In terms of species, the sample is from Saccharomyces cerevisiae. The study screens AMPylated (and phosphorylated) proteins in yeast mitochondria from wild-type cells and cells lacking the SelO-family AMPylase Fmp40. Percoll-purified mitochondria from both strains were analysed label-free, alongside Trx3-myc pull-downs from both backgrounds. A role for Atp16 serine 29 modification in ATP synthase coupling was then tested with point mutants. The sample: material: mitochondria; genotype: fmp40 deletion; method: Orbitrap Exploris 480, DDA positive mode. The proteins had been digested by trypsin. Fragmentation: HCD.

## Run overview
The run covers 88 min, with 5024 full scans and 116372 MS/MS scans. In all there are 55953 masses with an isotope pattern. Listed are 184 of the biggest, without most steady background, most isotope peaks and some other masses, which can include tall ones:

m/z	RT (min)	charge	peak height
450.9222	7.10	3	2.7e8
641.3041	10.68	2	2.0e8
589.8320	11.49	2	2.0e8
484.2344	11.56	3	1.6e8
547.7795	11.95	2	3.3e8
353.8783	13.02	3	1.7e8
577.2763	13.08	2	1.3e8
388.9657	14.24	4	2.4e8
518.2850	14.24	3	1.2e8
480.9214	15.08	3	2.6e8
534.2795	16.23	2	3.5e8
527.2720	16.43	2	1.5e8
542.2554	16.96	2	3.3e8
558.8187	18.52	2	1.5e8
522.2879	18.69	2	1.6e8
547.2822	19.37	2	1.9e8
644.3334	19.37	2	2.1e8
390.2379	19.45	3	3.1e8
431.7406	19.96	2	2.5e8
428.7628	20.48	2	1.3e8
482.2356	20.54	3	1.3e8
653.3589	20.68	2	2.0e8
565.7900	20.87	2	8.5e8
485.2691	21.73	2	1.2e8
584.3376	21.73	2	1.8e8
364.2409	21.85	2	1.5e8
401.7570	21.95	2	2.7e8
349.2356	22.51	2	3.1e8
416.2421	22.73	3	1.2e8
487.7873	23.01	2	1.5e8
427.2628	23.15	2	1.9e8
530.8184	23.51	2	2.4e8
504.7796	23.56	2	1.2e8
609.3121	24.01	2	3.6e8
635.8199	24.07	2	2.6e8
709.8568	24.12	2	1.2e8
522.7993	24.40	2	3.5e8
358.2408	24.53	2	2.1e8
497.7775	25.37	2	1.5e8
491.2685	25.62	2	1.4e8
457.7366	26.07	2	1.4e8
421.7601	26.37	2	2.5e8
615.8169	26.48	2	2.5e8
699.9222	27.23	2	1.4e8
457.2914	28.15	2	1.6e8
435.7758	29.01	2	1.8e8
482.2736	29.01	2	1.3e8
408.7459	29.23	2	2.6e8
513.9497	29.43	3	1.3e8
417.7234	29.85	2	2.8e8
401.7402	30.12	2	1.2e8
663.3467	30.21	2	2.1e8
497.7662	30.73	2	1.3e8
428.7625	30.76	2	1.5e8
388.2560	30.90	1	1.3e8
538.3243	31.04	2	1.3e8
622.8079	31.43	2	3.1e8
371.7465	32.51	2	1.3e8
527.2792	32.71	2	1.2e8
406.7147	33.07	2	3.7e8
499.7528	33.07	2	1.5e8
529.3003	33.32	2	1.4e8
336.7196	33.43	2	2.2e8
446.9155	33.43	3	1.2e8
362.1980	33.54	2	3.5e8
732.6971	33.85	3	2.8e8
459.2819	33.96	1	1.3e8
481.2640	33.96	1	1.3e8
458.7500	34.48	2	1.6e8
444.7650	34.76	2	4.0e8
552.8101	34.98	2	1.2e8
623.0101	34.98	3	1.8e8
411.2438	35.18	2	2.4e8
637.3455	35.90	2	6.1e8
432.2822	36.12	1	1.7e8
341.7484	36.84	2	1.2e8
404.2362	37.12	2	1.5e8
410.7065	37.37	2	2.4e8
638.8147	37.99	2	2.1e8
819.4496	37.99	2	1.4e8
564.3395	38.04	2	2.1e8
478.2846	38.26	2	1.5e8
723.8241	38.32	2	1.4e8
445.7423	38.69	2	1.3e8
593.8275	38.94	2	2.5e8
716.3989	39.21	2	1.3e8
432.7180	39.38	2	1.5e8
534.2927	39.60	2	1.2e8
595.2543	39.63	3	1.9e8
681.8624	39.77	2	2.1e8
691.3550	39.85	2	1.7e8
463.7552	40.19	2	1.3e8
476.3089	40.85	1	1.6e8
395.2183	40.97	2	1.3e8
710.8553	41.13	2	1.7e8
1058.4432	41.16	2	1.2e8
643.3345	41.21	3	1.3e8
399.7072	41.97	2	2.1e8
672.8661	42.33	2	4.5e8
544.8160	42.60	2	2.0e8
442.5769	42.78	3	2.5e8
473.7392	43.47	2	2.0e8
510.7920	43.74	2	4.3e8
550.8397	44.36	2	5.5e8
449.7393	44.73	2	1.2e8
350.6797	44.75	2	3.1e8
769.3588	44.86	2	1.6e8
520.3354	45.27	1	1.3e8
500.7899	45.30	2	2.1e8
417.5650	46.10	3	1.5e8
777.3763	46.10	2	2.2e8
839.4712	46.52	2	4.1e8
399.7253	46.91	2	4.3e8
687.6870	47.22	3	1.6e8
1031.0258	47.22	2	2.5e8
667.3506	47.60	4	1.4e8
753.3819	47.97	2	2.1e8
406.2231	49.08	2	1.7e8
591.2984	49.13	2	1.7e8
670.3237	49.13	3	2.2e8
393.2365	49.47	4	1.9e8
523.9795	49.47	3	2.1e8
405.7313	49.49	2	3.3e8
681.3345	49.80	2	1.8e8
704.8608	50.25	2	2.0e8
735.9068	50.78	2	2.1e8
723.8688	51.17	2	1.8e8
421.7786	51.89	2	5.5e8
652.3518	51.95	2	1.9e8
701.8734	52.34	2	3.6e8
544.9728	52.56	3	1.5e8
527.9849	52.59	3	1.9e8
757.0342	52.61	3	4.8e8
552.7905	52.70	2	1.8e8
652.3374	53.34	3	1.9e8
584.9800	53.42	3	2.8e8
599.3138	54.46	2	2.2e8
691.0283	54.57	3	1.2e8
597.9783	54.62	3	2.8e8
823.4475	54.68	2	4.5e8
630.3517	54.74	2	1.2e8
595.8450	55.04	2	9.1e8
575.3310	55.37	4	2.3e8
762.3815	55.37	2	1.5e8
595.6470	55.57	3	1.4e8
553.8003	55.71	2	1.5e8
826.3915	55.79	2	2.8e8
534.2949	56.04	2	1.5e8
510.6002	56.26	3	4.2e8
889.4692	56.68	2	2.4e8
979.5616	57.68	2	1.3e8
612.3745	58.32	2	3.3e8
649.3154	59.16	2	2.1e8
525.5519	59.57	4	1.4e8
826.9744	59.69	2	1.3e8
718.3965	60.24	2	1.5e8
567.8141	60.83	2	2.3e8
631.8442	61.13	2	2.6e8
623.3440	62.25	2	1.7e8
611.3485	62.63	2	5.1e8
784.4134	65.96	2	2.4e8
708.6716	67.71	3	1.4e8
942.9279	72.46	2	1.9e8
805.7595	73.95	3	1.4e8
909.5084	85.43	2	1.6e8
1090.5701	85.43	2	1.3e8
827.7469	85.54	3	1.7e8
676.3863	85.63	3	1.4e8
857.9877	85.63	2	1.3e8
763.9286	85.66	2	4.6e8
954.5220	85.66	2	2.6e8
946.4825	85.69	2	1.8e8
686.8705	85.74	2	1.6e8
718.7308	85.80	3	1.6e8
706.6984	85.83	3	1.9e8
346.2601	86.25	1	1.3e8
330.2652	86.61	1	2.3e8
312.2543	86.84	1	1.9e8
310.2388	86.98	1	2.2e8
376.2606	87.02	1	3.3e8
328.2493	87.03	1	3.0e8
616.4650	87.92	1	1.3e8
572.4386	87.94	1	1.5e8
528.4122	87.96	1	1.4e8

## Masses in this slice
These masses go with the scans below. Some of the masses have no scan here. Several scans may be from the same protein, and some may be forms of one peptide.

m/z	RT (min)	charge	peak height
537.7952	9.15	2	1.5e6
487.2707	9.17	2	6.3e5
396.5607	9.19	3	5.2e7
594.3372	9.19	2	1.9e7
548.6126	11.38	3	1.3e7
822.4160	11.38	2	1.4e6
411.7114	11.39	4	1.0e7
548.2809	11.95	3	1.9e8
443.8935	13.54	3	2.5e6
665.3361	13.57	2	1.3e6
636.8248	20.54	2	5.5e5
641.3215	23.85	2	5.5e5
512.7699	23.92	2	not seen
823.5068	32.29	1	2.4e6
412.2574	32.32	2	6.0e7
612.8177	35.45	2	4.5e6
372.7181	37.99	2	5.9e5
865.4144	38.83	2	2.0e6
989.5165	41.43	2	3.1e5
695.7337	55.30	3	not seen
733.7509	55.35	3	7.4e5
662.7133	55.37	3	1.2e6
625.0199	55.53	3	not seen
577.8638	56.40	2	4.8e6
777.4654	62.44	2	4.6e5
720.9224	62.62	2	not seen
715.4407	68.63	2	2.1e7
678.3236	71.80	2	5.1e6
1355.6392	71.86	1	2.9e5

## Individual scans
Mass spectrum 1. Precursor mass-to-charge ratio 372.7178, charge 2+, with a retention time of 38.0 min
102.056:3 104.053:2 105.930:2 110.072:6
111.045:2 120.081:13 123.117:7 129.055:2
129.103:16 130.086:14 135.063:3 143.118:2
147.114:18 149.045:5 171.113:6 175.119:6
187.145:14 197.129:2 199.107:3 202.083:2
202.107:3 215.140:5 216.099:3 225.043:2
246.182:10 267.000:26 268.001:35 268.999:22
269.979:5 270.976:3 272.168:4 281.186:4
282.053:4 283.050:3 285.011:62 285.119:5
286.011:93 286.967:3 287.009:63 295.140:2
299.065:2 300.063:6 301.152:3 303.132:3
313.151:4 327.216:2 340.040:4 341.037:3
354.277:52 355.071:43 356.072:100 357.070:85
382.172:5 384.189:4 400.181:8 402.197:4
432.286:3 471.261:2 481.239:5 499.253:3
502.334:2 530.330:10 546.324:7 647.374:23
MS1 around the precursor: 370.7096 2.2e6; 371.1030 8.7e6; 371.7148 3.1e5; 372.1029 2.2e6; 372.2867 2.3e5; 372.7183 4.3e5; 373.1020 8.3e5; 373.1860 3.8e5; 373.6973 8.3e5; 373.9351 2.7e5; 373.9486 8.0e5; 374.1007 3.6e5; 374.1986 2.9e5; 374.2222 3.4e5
ID: PTNSVVK
Posterior probability: 0.85
From: Malate dehydrogenase, mitochondrial (MDH1, P17505)
Ions assigned: y1-18 129.103; y1-17 130.086; y1 147.114; a2 171.113; b2 199.107; y2 246.182; b3-18 295.140; b3 313.151; b4-18 382.172; b4 400.181; y4 432.286; b5-18 481.239; b5 499.253; y5 546.324; y6 647.374

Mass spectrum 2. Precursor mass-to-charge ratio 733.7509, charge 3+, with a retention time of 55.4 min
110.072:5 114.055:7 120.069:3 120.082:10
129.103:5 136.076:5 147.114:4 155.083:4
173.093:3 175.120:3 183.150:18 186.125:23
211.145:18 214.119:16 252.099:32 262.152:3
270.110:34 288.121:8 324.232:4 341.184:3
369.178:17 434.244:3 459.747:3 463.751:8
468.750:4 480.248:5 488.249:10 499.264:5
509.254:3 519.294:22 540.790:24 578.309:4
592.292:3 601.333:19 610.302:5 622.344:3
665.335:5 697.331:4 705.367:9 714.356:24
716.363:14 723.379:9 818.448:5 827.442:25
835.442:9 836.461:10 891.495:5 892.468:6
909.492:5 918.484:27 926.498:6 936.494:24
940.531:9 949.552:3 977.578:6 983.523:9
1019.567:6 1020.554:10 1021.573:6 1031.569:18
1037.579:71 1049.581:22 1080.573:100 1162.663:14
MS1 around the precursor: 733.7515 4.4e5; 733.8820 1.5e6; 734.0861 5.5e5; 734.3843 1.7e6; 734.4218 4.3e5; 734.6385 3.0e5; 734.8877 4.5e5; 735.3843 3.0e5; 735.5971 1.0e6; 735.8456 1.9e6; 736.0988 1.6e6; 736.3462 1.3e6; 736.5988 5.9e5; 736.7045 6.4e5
ID: NVIGGHSGITIIPLISQTNHK
Posterior probability: 0.99
From: Malate dehydrogenase, mitochondrial (MDH1, P17505)
Ions assigned: Imm-H 110.072; y1-18 129.103; y1 147.114; internal-IP-28 183.150; a2 186.125; internal-IP 211.145; b2 214.119; internal-IIP 324.232; b10-18^2 459.747; b10^2 468.750; y4 499.264; y9^2 519.294; b6 578.309; y5-17 610.302; b7 665.335; y6-17 697.331; y6 714.356; y7 827.442; b9 835.442; b10-18 918.484; b10 936.494; y8 940.531; y9-18 1019.567; y9-17 1020.554; b11-18 1031.569; y9 1037.579; b11 1049.581; b12 1162.663

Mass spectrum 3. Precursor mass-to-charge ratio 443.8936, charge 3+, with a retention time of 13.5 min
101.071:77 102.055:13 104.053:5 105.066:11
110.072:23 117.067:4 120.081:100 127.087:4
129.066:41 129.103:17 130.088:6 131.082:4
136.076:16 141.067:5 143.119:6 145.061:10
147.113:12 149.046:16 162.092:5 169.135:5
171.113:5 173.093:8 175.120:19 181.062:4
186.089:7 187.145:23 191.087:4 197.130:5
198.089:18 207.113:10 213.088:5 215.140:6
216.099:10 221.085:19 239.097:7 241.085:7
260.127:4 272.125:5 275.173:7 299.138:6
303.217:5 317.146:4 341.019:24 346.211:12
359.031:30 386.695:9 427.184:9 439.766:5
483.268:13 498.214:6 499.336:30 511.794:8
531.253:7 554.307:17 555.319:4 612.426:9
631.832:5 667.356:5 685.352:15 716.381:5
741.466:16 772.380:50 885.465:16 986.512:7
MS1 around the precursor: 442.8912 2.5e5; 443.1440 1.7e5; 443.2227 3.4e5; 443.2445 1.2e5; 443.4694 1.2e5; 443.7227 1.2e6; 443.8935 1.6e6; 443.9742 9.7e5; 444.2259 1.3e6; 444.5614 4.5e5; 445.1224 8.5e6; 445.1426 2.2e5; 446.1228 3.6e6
ID: GAGSATLSMAHAGAK
Posterior probability: 0.99
From: Malate dehydrogenase, mitochondrial (MDH1, P17505)
Ions assigned: a2 101.071; Imm-M 104.053; Imm-H 110.072; b2 129.066; y1-18 129.103; y1-17 130.088; y1 147.113; b3 186.089; internal-AGS-18 198.089; internal-AGS 216.099; internal-SAT 260.127; y3 275.173; internal-GSAT 317.146; y4 346.211; y8^2 386.695; y5 483.268; y6 554.307; y7 685.352; y8 772.380; y9 885.465; y10 986.512

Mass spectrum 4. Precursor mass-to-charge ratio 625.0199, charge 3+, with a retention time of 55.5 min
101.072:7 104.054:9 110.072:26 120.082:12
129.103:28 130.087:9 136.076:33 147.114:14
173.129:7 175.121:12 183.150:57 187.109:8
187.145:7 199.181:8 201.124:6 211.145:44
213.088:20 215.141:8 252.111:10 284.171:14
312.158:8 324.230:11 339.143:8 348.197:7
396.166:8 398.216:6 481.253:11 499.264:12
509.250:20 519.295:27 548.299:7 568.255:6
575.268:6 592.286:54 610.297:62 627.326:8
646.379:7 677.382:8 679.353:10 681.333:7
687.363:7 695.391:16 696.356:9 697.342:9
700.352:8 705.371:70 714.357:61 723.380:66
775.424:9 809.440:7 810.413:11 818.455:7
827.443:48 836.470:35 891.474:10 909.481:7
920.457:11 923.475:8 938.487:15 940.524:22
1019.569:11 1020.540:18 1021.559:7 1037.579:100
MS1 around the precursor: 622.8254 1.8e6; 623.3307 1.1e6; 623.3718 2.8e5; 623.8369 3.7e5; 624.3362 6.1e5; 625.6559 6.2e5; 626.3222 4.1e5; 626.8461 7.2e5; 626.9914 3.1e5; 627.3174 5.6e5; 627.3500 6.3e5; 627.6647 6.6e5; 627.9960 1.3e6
Relative to scan 2, this peptide measures about 326.19 Da lighter. Recurring here: scan 2's y1, y4, y6, y7, y8, y9 and y9^2. Shifted by that mass: that scan's b6 to 252.111 (b3 here), b7 to 339.143 (b4 here), b9 to 509.250 (b6 here), b10 to 610.297 (b7 here), b11 to 723.380 (b8 here).
ID: GGHSGITIIPLISQTNHK
Posterior probability: 0.99
From: Malate dehydrogenase, mitochondrial (MDH1, P17505)
Ions assigned: Imm-Q 101.072; Imm-H 110.072; y1-18 129.103; y1-17 130.087; y1 147.114; internal-IS-28 173.129; internal-IP-28 183.150; internal-IT-28 187.145; internal-IS 201.124; internal-IP 211.145; internal-IT 215.141; b3 252.111; y2 284.171; internal-IIP 324.230; b4 339.143; b5 396.166; y3 398.216; y4-18 481.253; y4 499.264; b6 509.250; y9^2 519.295; b7-18 592.286; b7 610.297; y5 627.326; a8 695.391; y6-18 696.356; b8-18 705.371; y6 714.357; b8 723.380; y7-18 809.440; y7-17 810.413; b9-18 818.455; y7 827.443; b9 836.470; y8 940.524; y9-18 1019.569; y9-17 1020.540; y9 1037.579

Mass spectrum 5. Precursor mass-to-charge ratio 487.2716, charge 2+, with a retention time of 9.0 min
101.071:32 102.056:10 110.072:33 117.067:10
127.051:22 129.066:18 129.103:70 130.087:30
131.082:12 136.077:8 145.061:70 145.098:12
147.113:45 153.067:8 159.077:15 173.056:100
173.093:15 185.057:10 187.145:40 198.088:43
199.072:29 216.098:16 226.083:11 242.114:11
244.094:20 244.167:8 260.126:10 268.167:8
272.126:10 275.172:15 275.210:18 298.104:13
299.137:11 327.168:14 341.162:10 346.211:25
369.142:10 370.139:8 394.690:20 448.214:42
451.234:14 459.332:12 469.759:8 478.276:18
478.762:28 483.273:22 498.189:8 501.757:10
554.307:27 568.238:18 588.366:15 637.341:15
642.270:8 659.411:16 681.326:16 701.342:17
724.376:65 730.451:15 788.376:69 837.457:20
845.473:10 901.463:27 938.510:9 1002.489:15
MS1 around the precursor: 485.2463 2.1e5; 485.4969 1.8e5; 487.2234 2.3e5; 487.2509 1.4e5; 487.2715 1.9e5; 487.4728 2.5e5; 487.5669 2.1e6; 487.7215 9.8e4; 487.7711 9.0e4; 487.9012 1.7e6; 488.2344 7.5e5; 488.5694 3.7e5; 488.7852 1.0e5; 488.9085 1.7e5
ID: QDAAEAIKK
Posterior probability: 0.99
From: Isocitrate dehydrogenase [NADP], mitochondrial (IDP1, P21954)
Ions assigned: a1 101.071; Imm-E 102.056; y1-18 129.103; y1-17 130.087; y1 147.113; a2 216.098; b2-18 226.083; b2 244.094; internal-AAE 272.126; y2 275.210; b3-17 298.104; b4-17 369.142; y4 459.332; parent-17^2 478.762; b5-17 498.189; b6-18 568.238; y6 659.411; b7-18 681.326; y7 730.451; y8 845.473

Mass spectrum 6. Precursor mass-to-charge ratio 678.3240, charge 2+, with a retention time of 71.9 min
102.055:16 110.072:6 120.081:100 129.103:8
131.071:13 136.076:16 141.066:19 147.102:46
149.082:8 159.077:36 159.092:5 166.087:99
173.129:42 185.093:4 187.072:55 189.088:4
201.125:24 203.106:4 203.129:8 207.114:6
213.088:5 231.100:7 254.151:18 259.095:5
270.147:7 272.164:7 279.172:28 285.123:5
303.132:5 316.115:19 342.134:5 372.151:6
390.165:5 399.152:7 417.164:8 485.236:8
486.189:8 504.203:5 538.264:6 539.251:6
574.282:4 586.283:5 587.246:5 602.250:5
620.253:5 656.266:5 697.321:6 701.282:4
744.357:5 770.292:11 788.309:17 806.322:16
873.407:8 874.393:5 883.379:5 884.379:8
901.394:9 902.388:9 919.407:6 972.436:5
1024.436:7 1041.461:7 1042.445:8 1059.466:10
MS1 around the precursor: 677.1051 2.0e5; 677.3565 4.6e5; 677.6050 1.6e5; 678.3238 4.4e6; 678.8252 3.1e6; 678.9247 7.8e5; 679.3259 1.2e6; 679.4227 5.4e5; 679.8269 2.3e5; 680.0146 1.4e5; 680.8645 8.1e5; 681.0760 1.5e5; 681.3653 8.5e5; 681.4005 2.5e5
ID: GEETSTNSIASIF
Posterior probability: 0.99
From: Isocitrate dehydrogenase [NADP], mitochondrial (IDP1, P21954) (or a close relative)
Ions assigned: Imm-E 102.055; Imm-F 120.081; a2 159.077; y1 166.087; internal-SI-28 173.129; b2 187.072; internal-TS 189.088; internal-SI 201.125; internal-ET-28 203.106; internal-ET-18 213.088; internal-ET 231.100; internal-SIA-18 254.151; internal-EE 259.095; internal-SIA 272.164; y2 279.172; internal-STN-18 285.123; internal-STN 303.132; b3 316.115; internal-STNS 390.165; b4-18 399.152; b4 417.164; b5-18 486.189; b7-18 701.282; b8-18 788.309; b8 806.322; b9-18 901.394; b9-17 902.388; b9 919.407; b10-18 972.436; b11-18 1059.466

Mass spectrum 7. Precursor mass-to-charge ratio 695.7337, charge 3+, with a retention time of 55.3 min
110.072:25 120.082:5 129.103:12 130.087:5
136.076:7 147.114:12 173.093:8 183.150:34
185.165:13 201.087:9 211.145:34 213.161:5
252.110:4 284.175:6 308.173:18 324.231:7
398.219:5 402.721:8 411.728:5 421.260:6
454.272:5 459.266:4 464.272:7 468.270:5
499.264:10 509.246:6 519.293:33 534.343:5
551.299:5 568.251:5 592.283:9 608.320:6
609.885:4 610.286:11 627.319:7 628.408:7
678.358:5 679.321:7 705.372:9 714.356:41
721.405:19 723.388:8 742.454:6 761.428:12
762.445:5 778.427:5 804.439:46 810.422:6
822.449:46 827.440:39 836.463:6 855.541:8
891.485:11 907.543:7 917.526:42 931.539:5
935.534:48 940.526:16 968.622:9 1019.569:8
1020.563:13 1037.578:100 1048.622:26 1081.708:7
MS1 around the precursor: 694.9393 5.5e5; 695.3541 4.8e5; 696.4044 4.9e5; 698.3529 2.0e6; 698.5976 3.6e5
Against scan 2, this peptide measures about 114.05 Da lighter. Recurring here: scan 2's y1, y4, y6, y7, y8, y9 and y9^2. Shifted by that mass, divided by the ion's charge: scan 2's b9 to 721.405 (b8 here), b10 to 822.449 (b9 here), b10^2 to 411.728 (b9^2 here), b11 to 935.534 (b10 here), b12 to 1048.622 (b11 here).
ID: VIGGHSGITIIPLISQTNHK
Posterior probability: 0.99
From: Malate dehydrogenase, mitochondrial (MDH1, P17505)
Ions assigned: Imm-H 110.072; y1-18 129.103; y1-17 130.087; y1 147.114; internal-IP-28 183.150; a2 185.165; internal-IP 211.145; b2 213.161; internal-NH 252.110; y2 284.175; internal-IIP 324.231; y3 398.219; b9-18^2 402.721; b9^2 411.728; b10-18^2 459.266; b10^2 468.270; y4 499.264; y9^2 519.293; b6 551.299; b7 608.320; y5 627.319; y6 714.356; b8 721.405; b9-18 804.439; y7-17 810.422; b9 822.449; y7 827.440; a10 907.543; b10-18 917.526; b10 935.534; y8 940.526; y9-18 1019.569; y9-17 1020.563; y9 1037.578; b11 1048.622

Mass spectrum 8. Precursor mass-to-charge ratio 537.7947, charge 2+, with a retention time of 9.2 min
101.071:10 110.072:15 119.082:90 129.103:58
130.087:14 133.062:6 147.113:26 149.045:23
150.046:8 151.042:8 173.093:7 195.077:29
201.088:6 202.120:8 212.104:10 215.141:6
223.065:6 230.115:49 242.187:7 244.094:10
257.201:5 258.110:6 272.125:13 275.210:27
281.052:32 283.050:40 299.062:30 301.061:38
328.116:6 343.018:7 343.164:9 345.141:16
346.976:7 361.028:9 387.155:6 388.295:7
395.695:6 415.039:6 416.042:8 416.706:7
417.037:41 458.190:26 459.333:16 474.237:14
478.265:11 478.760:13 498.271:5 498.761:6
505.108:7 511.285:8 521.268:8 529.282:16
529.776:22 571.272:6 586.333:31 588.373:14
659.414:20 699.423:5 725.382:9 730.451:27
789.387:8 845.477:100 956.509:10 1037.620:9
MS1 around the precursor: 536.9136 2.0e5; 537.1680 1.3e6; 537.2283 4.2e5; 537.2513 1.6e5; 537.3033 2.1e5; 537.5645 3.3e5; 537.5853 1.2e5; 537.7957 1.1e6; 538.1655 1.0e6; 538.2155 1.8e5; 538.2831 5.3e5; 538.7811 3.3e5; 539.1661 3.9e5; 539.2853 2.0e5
Compared with scan 5, the neutral mass is about 101.05 Da heavier. The two peak together, so the shorter may have broken off the longer in the ion source. Shared peaks include scan 5's y1, y2, y4, y6, y7 and y8. Shifted by that mass: that scan's b2 to 345.141 (b3 here).
ID: TQDAAEAIKK
Posterior probability: 0.99
From: Isocitrate dehydrogenase [NADP], mitochondrial (IDP1, P21954)
Ions assigned: Imm-Q 101.071; y1-18 129.103; y1-17 130.087; y1 147.113; a2 202.120; b2-18 212.104; b2 230.115; y2-18 257.201; internal-DAA 258.110; internal-AAE 272.125; y2 275.210; b3-17 328.116; internal-AAEA 343.164; b3 345.141; internal-DAAE 387.155; y3 388.295; y4 459.333; y9-18^2 478.265; y9-17^2 478.760; parent-17^2 529.282; y5 588.373; y6 659.414; y7 730.451; y8 845.477; y9-17 956.509

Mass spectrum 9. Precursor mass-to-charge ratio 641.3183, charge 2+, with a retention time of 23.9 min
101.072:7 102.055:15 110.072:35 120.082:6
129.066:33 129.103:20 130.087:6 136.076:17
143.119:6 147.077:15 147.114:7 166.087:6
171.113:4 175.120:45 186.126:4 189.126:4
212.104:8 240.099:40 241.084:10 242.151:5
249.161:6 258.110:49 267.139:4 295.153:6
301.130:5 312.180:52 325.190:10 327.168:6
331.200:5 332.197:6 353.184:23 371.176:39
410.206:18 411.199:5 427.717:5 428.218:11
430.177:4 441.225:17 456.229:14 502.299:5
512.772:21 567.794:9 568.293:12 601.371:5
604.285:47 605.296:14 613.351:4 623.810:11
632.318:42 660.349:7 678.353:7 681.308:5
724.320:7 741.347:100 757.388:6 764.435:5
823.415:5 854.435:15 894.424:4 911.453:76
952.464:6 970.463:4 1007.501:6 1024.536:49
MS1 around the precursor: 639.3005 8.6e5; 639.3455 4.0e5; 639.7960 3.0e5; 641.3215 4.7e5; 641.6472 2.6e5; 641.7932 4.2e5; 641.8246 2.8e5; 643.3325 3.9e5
ID: EQLGIHYEHR
Posterior probability: 0.90
From: Isocitrate dehydrogenase [NADP], mitochondrial (IDP1, P21954)
Ions assigned: Imm-Q 101.072; a1 102.055; Imm-H 110.072; Imm-Y 136.076; internal-LG-28 143.119; internal-LG 171.113; y1 175.120; b2-18 240.099; b2-17 241.084; internal-QL 242.151; b2 258.110; y2-17 295.153; internal-HY 301.130; y2 312.180; b3-18 353.184; y5^2 371.176; b4-18 410.206; y6^2 427.717; b4 428.218; internal-HYE 430.177; y3 441.225; y7^2 456.229; y8^2 512.772; y9-18^2 567.794; y9-17^2 568.293; y4 604.285; parent-18^2 632.318; b6-18 660.349; b6 678.353; y5-17 724.320; y5 741.347; b7-18 823.415; y6 854.435; y7-17 894.424; y7 911.453; b8-18 952.464; b8 970.463; y8-17 1007.501; y8 1024.536

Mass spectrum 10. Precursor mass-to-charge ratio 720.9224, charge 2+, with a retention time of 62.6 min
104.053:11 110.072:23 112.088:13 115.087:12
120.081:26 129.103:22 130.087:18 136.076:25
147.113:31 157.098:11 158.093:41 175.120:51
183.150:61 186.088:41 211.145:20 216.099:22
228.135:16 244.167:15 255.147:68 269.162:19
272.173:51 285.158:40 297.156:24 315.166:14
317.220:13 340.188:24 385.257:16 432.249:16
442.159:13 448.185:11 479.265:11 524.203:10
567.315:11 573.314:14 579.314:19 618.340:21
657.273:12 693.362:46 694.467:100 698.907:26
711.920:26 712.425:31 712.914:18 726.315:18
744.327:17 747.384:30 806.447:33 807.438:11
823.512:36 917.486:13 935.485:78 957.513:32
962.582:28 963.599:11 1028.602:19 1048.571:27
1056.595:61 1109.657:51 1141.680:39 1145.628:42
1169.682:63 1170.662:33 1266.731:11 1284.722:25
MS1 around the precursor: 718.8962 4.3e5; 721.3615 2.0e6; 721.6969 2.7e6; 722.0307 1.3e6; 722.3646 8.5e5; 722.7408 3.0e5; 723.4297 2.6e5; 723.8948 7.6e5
ID: GGTVFREPIVIPR
Posterior probability: 0.99
From: Isocitrate dehydrogenase [NADP], mitochondrial (IDP1, P21954)
Ions assigned: Imm-R-17 112.088; Imm-F 120.081; y1-17 158.093; y1 175.120; internal-PI-28 183.150; internal-PI 211.145; b3 216.099; y2-17 255.147; y2 272.173; b4-18 297.156; b4 315.166; internal-EPI 340.188; y3 385.257; b9^2 479.265; b6 618.340; y6 694.467; parent-18^2 711.920; parent-17^2 712.425; b7 747.384; y7 823.512; b9 957.513; y8-17 962.582; a10 1028.602; b10 1056.595; y9-17 1109.657; a11 1141.680; b11 1169.682; b12 1266.731

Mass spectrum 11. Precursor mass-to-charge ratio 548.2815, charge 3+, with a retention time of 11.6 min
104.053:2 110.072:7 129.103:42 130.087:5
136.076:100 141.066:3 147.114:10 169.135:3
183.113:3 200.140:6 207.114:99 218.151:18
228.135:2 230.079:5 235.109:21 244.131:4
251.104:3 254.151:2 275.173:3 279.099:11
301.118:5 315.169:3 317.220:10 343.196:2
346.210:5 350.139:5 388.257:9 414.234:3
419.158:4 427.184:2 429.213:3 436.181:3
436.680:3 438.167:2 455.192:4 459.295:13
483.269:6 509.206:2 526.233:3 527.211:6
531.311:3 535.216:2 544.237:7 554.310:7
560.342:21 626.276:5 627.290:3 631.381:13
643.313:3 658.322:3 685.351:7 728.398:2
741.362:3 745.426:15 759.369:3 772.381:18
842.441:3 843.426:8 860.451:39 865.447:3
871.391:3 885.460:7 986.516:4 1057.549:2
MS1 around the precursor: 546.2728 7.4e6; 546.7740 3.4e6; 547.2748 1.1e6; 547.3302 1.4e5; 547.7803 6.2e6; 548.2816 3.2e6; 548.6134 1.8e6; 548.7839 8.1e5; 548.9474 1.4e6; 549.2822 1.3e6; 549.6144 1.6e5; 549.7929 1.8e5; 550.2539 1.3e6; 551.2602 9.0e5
Relative to scan 3, this peptide measures about 313.16 Da heavier. Shared peaks include scan 3's y3, y4, y5, y6, y7, y8, y9 and y10.
ID: AKNGAGSATLSMAHAGAK
Posterior probability: 0.90
From: Malate dehydrogenase, mitochondrial (MDH1, P17505)
Ions assigned: Imm-M 104.053; Imm-H 110.072; y1-18 129.103; y1-17 130.087; y1 147.114; b2-17 183.113; b2 200.140; y2 218.151; y3 275.173; y4 346.210; y5 483.269; y6 554.310; y7 685.351; b9-17 741.362; y8 772.381; y9 885.460; y10 986.516; y11 1057.549

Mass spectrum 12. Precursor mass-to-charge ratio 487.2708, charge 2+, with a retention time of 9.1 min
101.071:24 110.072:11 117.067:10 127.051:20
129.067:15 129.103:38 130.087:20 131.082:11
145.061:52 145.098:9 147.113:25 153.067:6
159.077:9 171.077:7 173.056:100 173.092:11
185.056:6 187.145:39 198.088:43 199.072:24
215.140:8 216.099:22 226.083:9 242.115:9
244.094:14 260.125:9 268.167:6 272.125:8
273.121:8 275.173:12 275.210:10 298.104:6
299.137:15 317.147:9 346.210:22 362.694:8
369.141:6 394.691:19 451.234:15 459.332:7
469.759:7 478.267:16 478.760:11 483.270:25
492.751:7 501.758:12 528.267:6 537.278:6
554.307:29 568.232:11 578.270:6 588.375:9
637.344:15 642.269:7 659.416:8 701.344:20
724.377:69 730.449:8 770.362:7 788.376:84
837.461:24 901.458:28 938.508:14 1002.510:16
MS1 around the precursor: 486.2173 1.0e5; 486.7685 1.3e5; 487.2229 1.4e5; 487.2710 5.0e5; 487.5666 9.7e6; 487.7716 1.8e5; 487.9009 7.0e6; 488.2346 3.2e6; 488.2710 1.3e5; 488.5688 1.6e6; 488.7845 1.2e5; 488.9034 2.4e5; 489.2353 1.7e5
Same precursor as scan 5 and at about the same time. Recurring here: scan 5's b2, y1, y2, y4, y6 and y7.
ID: QDAAEAIKK
Posterior probability: 0.95
From: Isocitrate dehydrogenase [NADP], mitochondrial (IDP1, P21954)
Ions assigned: a1 101.071; y1-18 129.103; y1-17 130.087; y1 147.113; a2 216.099; b2-18 226.083; b2 244.094; y2 275.210; b3-17 298.104; b4-17 369.141; y4 459.332; parent-18^2 478.267; parent-17^2 478.760; b6-18 568.232; y5 588.375; y6 659.416; y7 730.449

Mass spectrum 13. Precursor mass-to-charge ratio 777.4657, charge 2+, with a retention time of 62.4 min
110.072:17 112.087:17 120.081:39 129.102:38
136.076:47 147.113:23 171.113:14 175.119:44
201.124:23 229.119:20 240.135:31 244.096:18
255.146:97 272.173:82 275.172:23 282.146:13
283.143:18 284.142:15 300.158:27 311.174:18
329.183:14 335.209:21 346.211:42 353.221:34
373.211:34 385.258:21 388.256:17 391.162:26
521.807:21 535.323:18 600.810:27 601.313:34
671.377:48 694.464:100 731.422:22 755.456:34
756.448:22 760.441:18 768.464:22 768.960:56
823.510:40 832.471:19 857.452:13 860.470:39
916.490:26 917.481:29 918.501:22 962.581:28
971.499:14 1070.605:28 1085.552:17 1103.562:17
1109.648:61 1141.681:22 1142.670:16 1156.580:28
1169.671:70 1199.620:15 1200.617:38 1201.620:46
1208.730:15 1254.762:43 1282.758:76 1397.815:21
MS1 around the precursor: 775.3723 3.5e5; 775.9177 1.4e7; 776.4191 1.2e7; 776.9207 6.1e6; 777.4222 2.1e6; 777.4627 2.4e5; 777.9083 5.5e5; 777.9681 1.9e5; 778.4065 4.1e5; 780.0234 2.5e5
Relative to scan 10, this peptide measures about 113.09 Da heavier. Recurring here: that scan's y1, y2, y3, y6 and y7. Moved by the same mass: that scan's b3 to 329.183 (b4 here), b6 to 731.422 (b7 here), b7 to 860.470 (b8 here), b9 to 1070.605 (b10 here), b10 to 1169.671 (b11 here).
ID: LGGTVFREPIVIPR
Posterior probability: 0.99
From: Isocitrate dehydrogenase [NADP], mitochondrial (IDP1, P21954)
Ions assigned: Imm-R-17 112.087; Imm-F 120.081; b2 171.113; y1 175.119; internal-TV 201.124; y2-17 255.146; y2 272.173; b4-18 311.174; b4 329.183; y3 385.258; y6 694.464; b7 731.422; parent-18^2 768.464; parent-17^2 768.960; y7 823.510; a8 832.471; b8 860.470; y8-17 962.581; b10 1070.605; y9-17 1109.648; a11 1141.681; b11 1169.671; y10-17 1208.730; a12 1254.762; b12 1282.758

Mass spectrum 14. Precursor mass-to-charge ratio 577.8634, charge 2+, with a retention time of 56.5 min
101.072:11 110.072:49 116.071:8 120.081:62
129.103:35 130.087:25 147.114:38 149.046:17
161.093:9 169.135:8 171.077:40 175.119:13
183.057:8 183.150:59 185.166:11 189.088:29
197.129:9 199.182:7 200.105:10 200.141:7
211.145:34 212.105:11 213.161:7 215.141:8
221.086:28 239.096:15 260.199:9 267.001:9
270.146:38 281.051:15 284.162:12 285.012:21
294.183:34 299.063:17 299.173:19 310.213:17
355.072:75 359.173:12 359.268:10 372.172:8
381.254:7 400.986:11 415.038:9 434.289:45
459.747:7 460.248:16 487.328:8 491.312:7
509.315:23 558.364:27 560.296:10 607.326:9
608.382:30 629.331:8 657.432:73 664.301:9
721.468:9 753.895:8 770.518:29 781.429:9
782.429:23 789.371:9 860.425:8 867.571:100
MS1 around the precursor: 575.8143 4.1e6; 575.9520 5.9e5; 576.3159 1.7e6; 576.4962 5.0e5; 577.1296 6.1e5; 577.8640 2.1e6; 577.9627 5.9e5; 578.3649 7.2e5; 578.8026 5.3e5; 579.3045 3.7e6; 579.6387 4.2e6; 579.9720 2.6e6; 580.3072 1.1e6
ID: STVPIVAQVLK
Posterior probability: 0.99
From: Malate dehydrogenase, mitochondrial (MDH1, P17505)
Ions assigned: Imm-Q 101.072; y1-18 129.103; y1-17 130.087; y1 147.114; a2 161.093; b2-18 171.077; b2 189.088; y2 260.199; b3-18 270.146; internal-VAQ 299.173; internal-VPI 310.213; y3 359.268; internal-PIVA 381.254; y8^2 434.289; y4 487.328; y5 558.364; internal-PIVAQV 608.382; y6 657.432; y7 770.518; y8 867.571

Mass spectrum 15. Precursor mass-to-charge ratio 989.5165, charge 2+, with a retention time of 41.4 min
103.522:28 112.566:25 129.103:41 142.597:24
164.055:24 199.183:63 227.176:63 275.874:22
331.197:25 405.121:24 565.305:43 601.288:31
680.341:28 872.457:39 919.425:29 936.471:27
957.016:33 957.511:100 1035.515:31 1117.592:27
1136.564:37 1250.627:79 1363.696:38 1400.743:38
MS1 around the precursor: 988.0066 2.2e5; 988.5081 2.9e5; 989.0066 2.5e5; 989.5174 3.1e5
ID: ILESATLNTVQQDGIM[+15.9949]TK
Posterior probability: 0.90
From: Isocitrate dehydrogenase [NADP], mitochondrial (IDP1, P21954)
Ions assigned: y1-18 129.103; a2 199.183; b2 227.176; y3-64 331.197; y5 565.305; y6 680.341; y8-64 872.457; y8-17 919.425; y9 1035.515; y10 1136.564; y11 1250.627; y12 1363.696; y13-64 1400.743

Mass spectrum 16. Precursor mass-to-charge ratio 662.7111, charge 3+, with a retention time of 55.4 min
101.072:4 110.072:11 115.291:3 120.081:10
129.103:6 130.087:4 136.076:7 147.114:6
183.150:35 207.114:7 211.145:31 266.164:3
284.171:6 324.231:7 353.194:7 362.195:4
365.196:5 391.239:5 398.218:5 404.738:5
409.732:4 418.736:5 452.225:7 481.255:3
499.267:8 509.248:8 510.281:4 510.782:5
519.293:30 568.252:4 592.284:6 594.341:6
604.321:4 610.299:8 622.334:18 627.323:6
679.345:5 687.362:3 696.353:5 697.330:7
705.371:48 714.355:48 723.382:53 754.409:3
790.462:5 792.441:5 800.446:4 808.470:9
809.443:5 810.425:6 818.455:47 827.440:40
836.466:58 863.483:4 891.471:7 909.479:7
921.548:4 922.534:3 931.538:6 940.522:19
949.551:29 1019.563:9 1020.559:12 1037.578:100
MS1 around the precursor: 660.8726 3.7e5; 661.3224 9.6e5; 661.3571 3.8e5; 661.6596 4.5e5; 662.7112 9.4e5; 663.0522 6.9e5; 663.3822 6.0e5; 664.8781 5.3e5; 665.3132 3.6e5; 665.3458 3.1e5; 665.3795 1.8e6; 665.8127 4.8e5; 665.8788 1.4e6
Against scan 7, this peptide measures about 99.07 Da lighter. The peaks in common include scan 7's y3, y4, y5, y6, y7, y8, y9 and y9^2. Shifted by that mass, divided by the ion's charge: scan 7's b6 to 452.225 (b5 here), b7 to 509.248 (b6 here), b8 to 622.334 (b7 here), b9 to 723.382 (b8 here), b9^2 to 362.195 (b8^2 here).
ID: IGGHSGITIIPLISQTNHK
Posterior probability: 0.99
From: Malate dehydrogenase, mitochondrial (MDH1, P17505)
Ions assigned: Imm-Q 101.072; Imm-H 110.072; y1-18 129.103; y1-17 130.087; y1 147.114; internal-IP-28 183.150; internal-IP 211.145; y2-18 266.164; y2 284.171; internal-IIP 324.231; b8-18^2 353.194; b8^2 362.195; b4 365.196; y3 398.218; b9-18^2 409.732; b9^2 418.736; b5 452.225; y4-18 481.255; y4 499.267; b6 509.248; y9-18^2 510.281; y9-17^2 510.782; y9^2 519.293; a7 594.341; b7-18 604.321; y5-17 610.299; b7 622.334; y5 627.323; y6-18 696.353; y6-17 697.330; b8-18 705.371; y6 714.355; b8 723.382; a9 808.470; y7-17 810.425; b9-18 818.455; y7 827.440; b9 836.466; b10-18 931.538; y8 940.522; b10 949.551; y9-18 1019.563; y9-17 1020.559; y9 1037.578

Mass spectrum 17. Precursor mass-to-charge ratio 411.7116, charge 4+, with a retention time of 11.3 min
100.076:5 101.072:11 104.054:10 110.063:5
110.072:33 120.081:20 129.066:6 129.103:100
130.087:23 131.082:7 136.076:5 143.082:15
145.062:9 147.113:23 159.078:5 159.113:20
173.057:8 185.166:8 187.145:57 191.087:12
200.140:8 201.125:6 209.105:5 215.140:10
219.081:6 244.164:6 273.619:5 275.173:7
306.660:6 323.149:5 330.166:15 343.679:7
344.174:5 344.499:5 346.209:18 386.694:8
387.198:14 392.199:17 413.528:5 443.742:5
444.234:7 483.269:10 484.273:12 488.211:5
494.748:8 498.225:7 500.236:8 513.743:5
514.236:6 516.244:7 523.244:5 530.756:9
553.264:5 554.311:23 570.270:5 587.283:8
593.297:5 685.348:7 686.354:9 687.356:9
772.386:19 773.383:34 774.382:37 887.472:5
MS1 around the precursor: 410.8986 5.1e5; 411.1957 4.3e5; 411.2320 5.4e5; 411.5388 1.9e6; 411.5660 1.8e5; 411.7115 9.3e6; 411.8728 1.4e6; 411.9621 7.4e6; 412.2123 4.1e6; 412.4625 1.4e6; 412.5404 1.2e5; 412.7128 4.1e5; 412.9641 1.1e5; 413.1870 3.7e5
Compared with scan 11, the neutral mass is about 0.99 Da heavier. Recurring here: scan 11's b2, y1, y3, y4, y5, y6, y7 and y8.
ID: AKN[+0.9840]GAGSATLSMAHAGAK
Posterior probability: 0.85
From: Malate dehydrogenase, mitochondrial (MDH1, P17505)
Ions assigned: Imm-M 104.054; Imm-H 110.072; y1-18 129.103; y1-17 130.087; y1 147.113; b2 200.140; y2-17 201.125; y3 275.173; y4 346.209; y8^2 386.694; y5 483.269; y6 554.311; b7 587.283; y7 685.348; y8 772.386

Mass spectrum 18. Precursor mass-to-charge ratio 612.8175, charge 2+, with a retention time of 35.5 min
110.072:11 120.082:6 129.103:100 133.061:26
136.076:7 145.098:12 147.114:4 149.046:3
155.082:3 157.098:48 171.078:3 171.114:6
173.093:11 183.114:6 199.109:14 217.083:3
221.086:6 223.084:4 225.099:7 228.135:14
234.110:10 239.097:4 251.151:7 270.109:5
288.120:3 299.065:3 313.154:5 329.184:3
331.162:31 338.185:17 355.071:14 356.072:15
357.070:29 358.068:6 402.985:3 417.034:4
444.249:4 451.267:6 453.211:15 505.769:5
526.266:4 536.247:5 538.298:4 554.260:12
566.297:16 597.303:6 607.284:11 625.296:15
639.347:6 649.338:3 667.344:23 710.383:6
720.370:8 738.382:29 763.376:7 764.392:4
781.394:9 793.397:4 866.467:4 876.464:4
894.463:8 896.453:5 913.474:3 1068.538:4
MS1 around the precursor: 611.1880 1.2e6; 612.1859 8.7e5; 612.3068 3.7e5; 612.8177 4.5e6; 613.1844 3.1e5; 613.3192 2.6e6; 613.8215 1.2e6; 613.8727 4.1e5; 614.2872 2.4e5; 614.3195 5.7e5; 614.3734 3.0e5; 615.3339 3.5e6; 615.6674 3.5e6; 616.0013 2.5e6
ID: GVATDLSHIPTN
Posterior probability: 0.99
From: Malate dehydrogenase, mitochondrial (MDH1, P17505)
Ions assigned: Imm-H 110.072; a2 129.103; y1 133.061; internal-AT-28 145.098; internal-AT-18 155.082; b2 157.098; internal-VA 171.114; internal-AT 173.093; internal-PT 199.109; y2-17 217.083; internal-SH 225.099; b3 228.135; y2 234.110; internal-HI 251.151; internal-ATD-18 270.109; internal-ATD 288.120; y3-18 313.154; b4 329.184; y3 331.162; internal-LSH 338.185; y4 444.249; internal-LSHI 451.267; internal-DLSH 453.211; y10-17^2 526.266; b8-18 763.376; y7-17 764.392; b8 781.394; b9-18 876.464; b9 894.463; y8 896.453; y10 1068.538

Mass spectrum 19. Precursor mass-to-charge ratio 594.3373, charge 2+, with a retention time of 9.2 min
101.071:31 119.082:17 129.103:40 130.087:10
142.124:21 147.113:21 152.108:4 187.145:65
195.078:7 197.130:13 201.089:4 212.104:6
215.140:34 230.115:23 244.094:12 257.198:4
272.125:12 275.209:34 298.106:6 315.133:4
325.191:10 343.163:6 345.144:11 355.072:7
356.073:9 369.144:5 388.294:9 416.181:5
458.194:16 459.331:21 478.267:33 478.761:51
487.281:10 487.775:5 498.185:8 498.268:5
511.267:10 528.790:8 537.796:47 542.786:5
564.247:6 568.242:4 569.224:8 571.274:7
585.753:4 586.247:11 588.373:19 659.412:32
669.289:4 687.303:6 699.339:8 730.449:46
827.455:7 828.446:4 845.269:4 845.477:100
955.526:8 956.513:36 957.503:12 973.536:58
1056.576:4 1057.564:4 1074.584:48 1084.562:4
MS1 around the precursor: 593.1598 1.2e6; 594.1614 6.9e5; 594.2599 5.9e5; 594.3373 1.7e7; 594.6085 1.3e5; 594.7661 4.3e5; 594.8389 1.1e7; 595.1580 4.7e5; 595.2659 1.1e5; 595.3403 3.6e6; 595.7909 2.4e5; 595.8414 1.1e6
Relative to scan 8, this peptide measures about 113.09 Da heavier. The peaks in common include that scan's y1, y2, y3, y4, y5, y6, y7 and y8.
ID: ITQDAAEAIKK
Posterior probability: 0.99
From: Isocitrate dehydrogenase [NADP], mitochondrial (IDP1, P21954)
Ions assigned: Imm-Q 101.071; y1-18 129.103; y1-17 130.087; y1 147.113; a2 187.145; b2-18 197.130; internal-AE 201.089; internal-TQ-18 212.104; b2 215.140; internal-TQ 230.115; internal-QD 244.094; y2-18 257.198; internal-AAE 272.125; y2 275.209; internal-QDA 315.133; b3-18 325.191; internal-AAEA 343.163; internal-TQD 345.144; y3 388.294; internal-TQDA 416.181; y4 459.331; y9-18^2 478.267; y9-17^2 478.761; y10-18^2 528.790; y10^2 537.796; y5 588.373; y6 659.412; y7 730.449; y8-17 828.446; y8 845.477; y9-18 955.526; y9-17 956.513; y9 973.536; y10-18 1056.576; y10-17 1057.564; y10 1074.584

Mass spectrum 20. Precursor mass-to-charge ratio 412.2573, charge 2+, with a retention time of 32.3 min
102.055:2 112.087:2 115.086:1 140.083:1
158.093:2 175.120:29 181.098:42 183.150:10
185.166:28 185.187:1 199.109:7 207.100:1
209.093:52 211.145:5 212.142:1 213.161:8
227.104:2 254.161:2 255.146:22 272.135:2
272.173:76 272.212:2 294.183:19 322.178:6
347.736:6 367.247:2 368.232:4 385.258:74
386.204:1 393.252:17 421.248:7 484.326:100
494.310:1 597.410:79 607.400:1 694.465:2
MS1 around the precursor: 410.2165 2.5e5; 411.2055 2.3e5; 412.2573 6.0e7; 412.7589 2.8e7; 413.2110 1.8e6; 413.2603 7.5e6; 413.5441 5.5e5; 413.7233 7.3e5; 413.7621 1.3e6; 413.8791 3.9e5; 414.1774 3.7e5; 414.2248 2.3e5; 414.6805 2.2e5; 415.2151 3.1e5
Compared with scan 10, the neutral mass is about 617.33 Da lighter. Shared peaks include scan 10's y1, y2, y3 and y6.
ID: EPIVIPR
Posterior probability: 0.99
From: Isocitrate dehydrogenase [NADP], mitochondrial (IDP1, P21954)
Ions assigned: a1 102.055; Imm-R-17 112.087; y1-17 158.093; y1 175.120; internal-PI-28 183.150; internal-IV-28 185.166; a2 199.109; b2-18 209.093; internal-PI 211.145; internal-IV 213.161; b2 227.104; y2-18 254.161; y2-17 255.146; y2 272.173; b3-18 322.178; y6^2 347.736; y3-18 367.247; y3-17 368.232; y3 385.258; b4-18 421.248; y4 484.326; y5 597.410; y6 694.465

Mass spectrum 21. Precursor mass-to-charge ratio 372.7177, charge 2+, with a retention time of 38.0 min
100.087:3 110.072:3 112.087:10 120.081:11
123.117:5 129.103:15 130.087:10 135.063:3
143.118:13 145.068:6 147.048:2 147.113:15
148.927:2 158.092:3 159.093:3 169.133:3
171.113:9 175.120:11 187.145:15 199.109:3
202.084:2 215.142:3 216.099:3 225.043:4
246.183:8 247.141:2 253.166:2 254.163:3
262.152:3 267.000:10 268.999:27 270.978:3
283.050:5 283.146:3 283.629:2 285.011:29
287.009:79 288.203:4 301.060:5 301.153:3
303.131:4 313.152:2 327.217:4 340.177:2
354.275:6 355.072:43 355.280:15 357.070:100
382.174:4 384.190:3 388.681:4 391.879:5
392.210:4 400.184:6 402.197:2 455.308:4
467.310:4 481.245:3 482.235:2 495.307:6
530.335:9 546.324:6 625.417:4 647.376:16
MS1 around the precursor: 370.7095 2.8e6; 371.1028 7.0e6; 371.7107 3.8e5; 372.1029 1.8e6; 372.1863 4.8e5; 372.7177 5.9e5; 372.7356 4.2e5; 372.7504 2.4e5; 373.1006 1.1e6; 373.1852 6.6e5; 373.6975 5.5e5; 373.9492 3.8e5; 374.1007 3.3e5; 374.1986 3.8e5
The same precursor as scan 1 and at about the same time. Shared peaks include that scan's b2, b3, b4, y1, y2, y5 and y6.
ID: PTNSVVK
Posterior probability: 0.85
From: Malate dehydrogenase, mitochondrial (MDH1, P17505)
Ions assigned: y1-18 129.103; y1-17 130.087; y1 147.113; a2 171.113; b2 199.109; y2 246.183; b3 313.152; b4-18 382.174; b4 400.184; b5-18 481.245; y5 546.324; y6 647.376

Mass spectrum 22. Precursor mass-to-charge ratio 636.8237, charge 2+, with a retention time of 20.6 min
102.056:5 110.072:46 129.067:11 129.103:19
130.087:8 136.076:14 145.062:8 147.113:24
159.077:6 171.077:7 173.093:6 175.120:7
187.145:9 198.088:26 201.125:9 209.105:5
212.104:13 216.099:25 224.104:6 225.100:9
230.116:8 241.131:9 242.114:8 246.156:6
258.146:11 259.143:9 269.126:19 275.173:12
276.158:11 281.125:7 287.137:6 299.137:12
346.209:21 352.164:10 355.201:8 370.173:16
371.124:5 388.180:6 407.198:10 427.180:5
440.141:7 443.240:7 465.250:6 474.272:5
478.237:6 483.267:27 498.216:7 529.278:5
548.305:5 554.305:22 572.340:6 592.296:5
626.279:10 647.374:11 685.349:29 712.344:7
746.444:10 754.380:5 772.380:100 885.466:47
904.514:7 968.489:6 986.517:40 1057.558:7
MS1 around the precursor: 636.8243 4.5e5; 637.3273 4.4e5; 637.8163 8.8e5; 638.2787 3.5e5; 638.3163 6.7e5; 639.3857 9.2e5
Against scan 3, the neutral mass is about 57.03 Da lighter. Shared peaks include scan 3's y3, y4, y5, y6, y7, y8, y9 and y10. Moved by the same mass: that scan's b3 to 129.067 (b2 here).
ID: AGSATLSMAHAGAK
Posterior probability: 0.99
From: Malate dehydrogenase, mitochondrial (MDH1, P17505)
Ions assigned: Imm-H 110.072; b2 129.067; y1-18 129.103; y1-17 130.087; internal-GS 145.062; y1 147.113; internal-SA 159.077; internal-AT 173.093; b3-18 198.088; y2-17 201.125; internal-AH 209.105; b3 216.099; y3-17 258.146; a4 259.143; b4-18 269.126; y3 275.173; b4 287.137; y4 346.209; b5-18 370.173; b5 388.180; internal-SMAH 427.180; y9^2 443.240; y5 483.267; y11^2 529.278; y6 554.305; y13-18^2 592.296; y7 685.349; y8-18 754.380; y8 772.380; y9 885.466; y10-18 968.489; y10 986.517; y11 1057.558

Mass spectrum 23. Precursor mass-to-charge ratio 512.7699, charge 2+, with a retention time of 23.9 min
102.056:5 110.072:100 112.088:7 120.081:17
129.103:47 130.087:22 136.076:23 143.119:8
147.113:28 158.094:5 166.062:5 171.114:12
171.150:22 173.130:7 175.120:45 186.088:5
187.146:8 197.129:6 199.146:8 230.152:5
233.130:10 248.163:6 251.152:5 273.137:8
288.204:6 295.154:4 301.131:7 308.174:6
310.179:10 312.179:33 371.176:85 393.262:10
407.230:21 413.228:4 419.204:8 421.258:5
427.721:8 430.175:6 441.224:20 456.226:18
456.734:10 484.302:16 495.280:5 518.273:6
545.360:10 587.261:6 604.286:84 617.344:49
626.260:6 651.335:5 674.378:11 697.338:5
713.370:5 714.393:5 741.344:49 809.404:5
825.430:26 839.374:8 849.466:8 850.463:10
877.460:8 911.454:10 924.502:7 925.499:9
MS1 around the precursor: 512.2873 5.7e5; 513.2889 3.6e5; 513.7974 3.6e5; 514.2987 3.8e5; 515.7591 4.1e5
Against scan 9, this peptide measures about 257.10 Da lighter. The peaks in common include scan 9's y2, y3, y4, y5, y5^2, y6^2, y7 and y7^2. Moved by the same mass: scan 9's b6 to 421.258 (b4 here), b8 to 713.370 (b6 here).
ID: LGIHYEHR
Posterior probability: 0.99
From: Isocitrate dehydrogenase [NADP], mitochondrial (IDP1, P21954)
Ions assigned: Imm-E 102.056; Imm-H 110.072; Imm-R-17 112.088; Imm-Y 136.076; a2 143.119; y1-17 158.094; b2 171.114; y1 175.120; internal-IH 251.152; internal-HY-28 273.137; y2-17 295.154; internal-HY 301.131; internal-GIH 308.174; y2 312.179; y5^2 371.176; a4 393.262; y6-17^2 419.204; b4 421.258; y6^2 427.721; internal-HYE 430.175; y3 441.224; y7^2 456.226; y4-17 587.261; y4 604.286; b6 713.370; y5 741.344; y7 911.454

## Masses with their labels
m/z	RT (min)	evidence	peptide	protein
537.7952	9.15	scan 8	TQDAAEAIKK	IDP1
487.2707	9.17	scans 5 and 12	QDAAEAIKK	IDP1
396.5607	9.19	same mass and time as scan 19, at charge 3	ITQDAAEAIKK	IDP1
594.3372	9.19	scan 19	ITQDAAEAIKK	IDP1
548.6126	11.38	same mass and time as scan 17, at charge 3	AKN[+0.9840]GAGSATLSMAHAGAK	MDH1
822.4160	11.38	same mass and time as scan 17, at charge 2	AKN[+0.9840]GAGSATLSMAHAGAK	MDH1
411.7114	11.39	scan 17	AKN[+0.9840]GAGSATLSMAHAGAK	MDH1
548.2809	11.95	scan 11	AKNGAGSATLSMAHAGAK	MDH1
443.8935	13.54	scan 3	GAGSATLSMAHAGAK	MDH1
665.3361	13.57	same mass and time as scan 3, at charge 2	GAGSATLSMAHAGAK	MDH1
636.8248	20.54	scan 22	AGSATLSMAHAGAK	MDH1
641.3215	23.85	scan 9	EQLGIHYEHR	IDP1
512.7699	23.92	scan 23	LGIHYEHR	IDP1
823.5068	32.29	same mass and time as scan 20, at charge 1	EPIVIPR	IDP1
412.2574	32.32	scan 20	EPIVIPR	IDP1
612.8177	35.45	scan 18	GVATDLSHIPTN	MDH1
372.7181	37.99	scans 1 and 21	PTNSVVK	MDH1
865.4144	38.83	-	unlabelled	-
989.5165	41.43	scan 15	ILESATLNTVQQDGIM[+15.9949]TK	IDP1
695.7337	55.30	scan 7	VIGGHSGITIIPLISQTNHK	MDH1
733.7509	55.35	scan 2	NVIGGHSGITIIPLISQTNHK	MDH1
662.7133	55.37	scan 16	IGGHSGITIIPLISQTNHK	MDH1
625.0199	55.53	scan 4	GGHSGITIIPLISQTNHK	MDH1
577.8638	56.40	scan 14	STVPIVAQVLK	MDH1
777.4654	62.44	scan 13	LGGTVFREPIVIPR	IDP1
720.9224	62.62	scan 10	GGTVFREPIVIPR	IDP1
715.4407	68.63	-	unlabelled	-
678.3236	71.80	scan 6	GEETSTNSIASIF	IDP1 (or a close relative)
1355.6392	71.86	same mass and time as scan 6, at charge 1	GEETSTNSIASIF	IDP1 (or a close relative)

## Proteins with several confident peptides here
- Scans 1, 2, 3, 4, 7, 11, 14, 16, 17, 18, 21 and 22: 10 peptides of Malate dehydrogenase, mitochondrial (MDH1, P17505). These scans cover residues 56-71, 141-151, 190-210 and 234-251 of its 334 residues.
- Scans 5, 6, 8, 9, 10, 12, 13, 15, 19, 20 and 23: 10 peptides of Isocitrate dehydrogenase [NADP], mitochondrial (IDP1, P21954). These scans cover residues 72-82, 119-132, 257-266, 339-351 and 375-392 of its 428 residues. 1 of the peptides could also come from a close relative.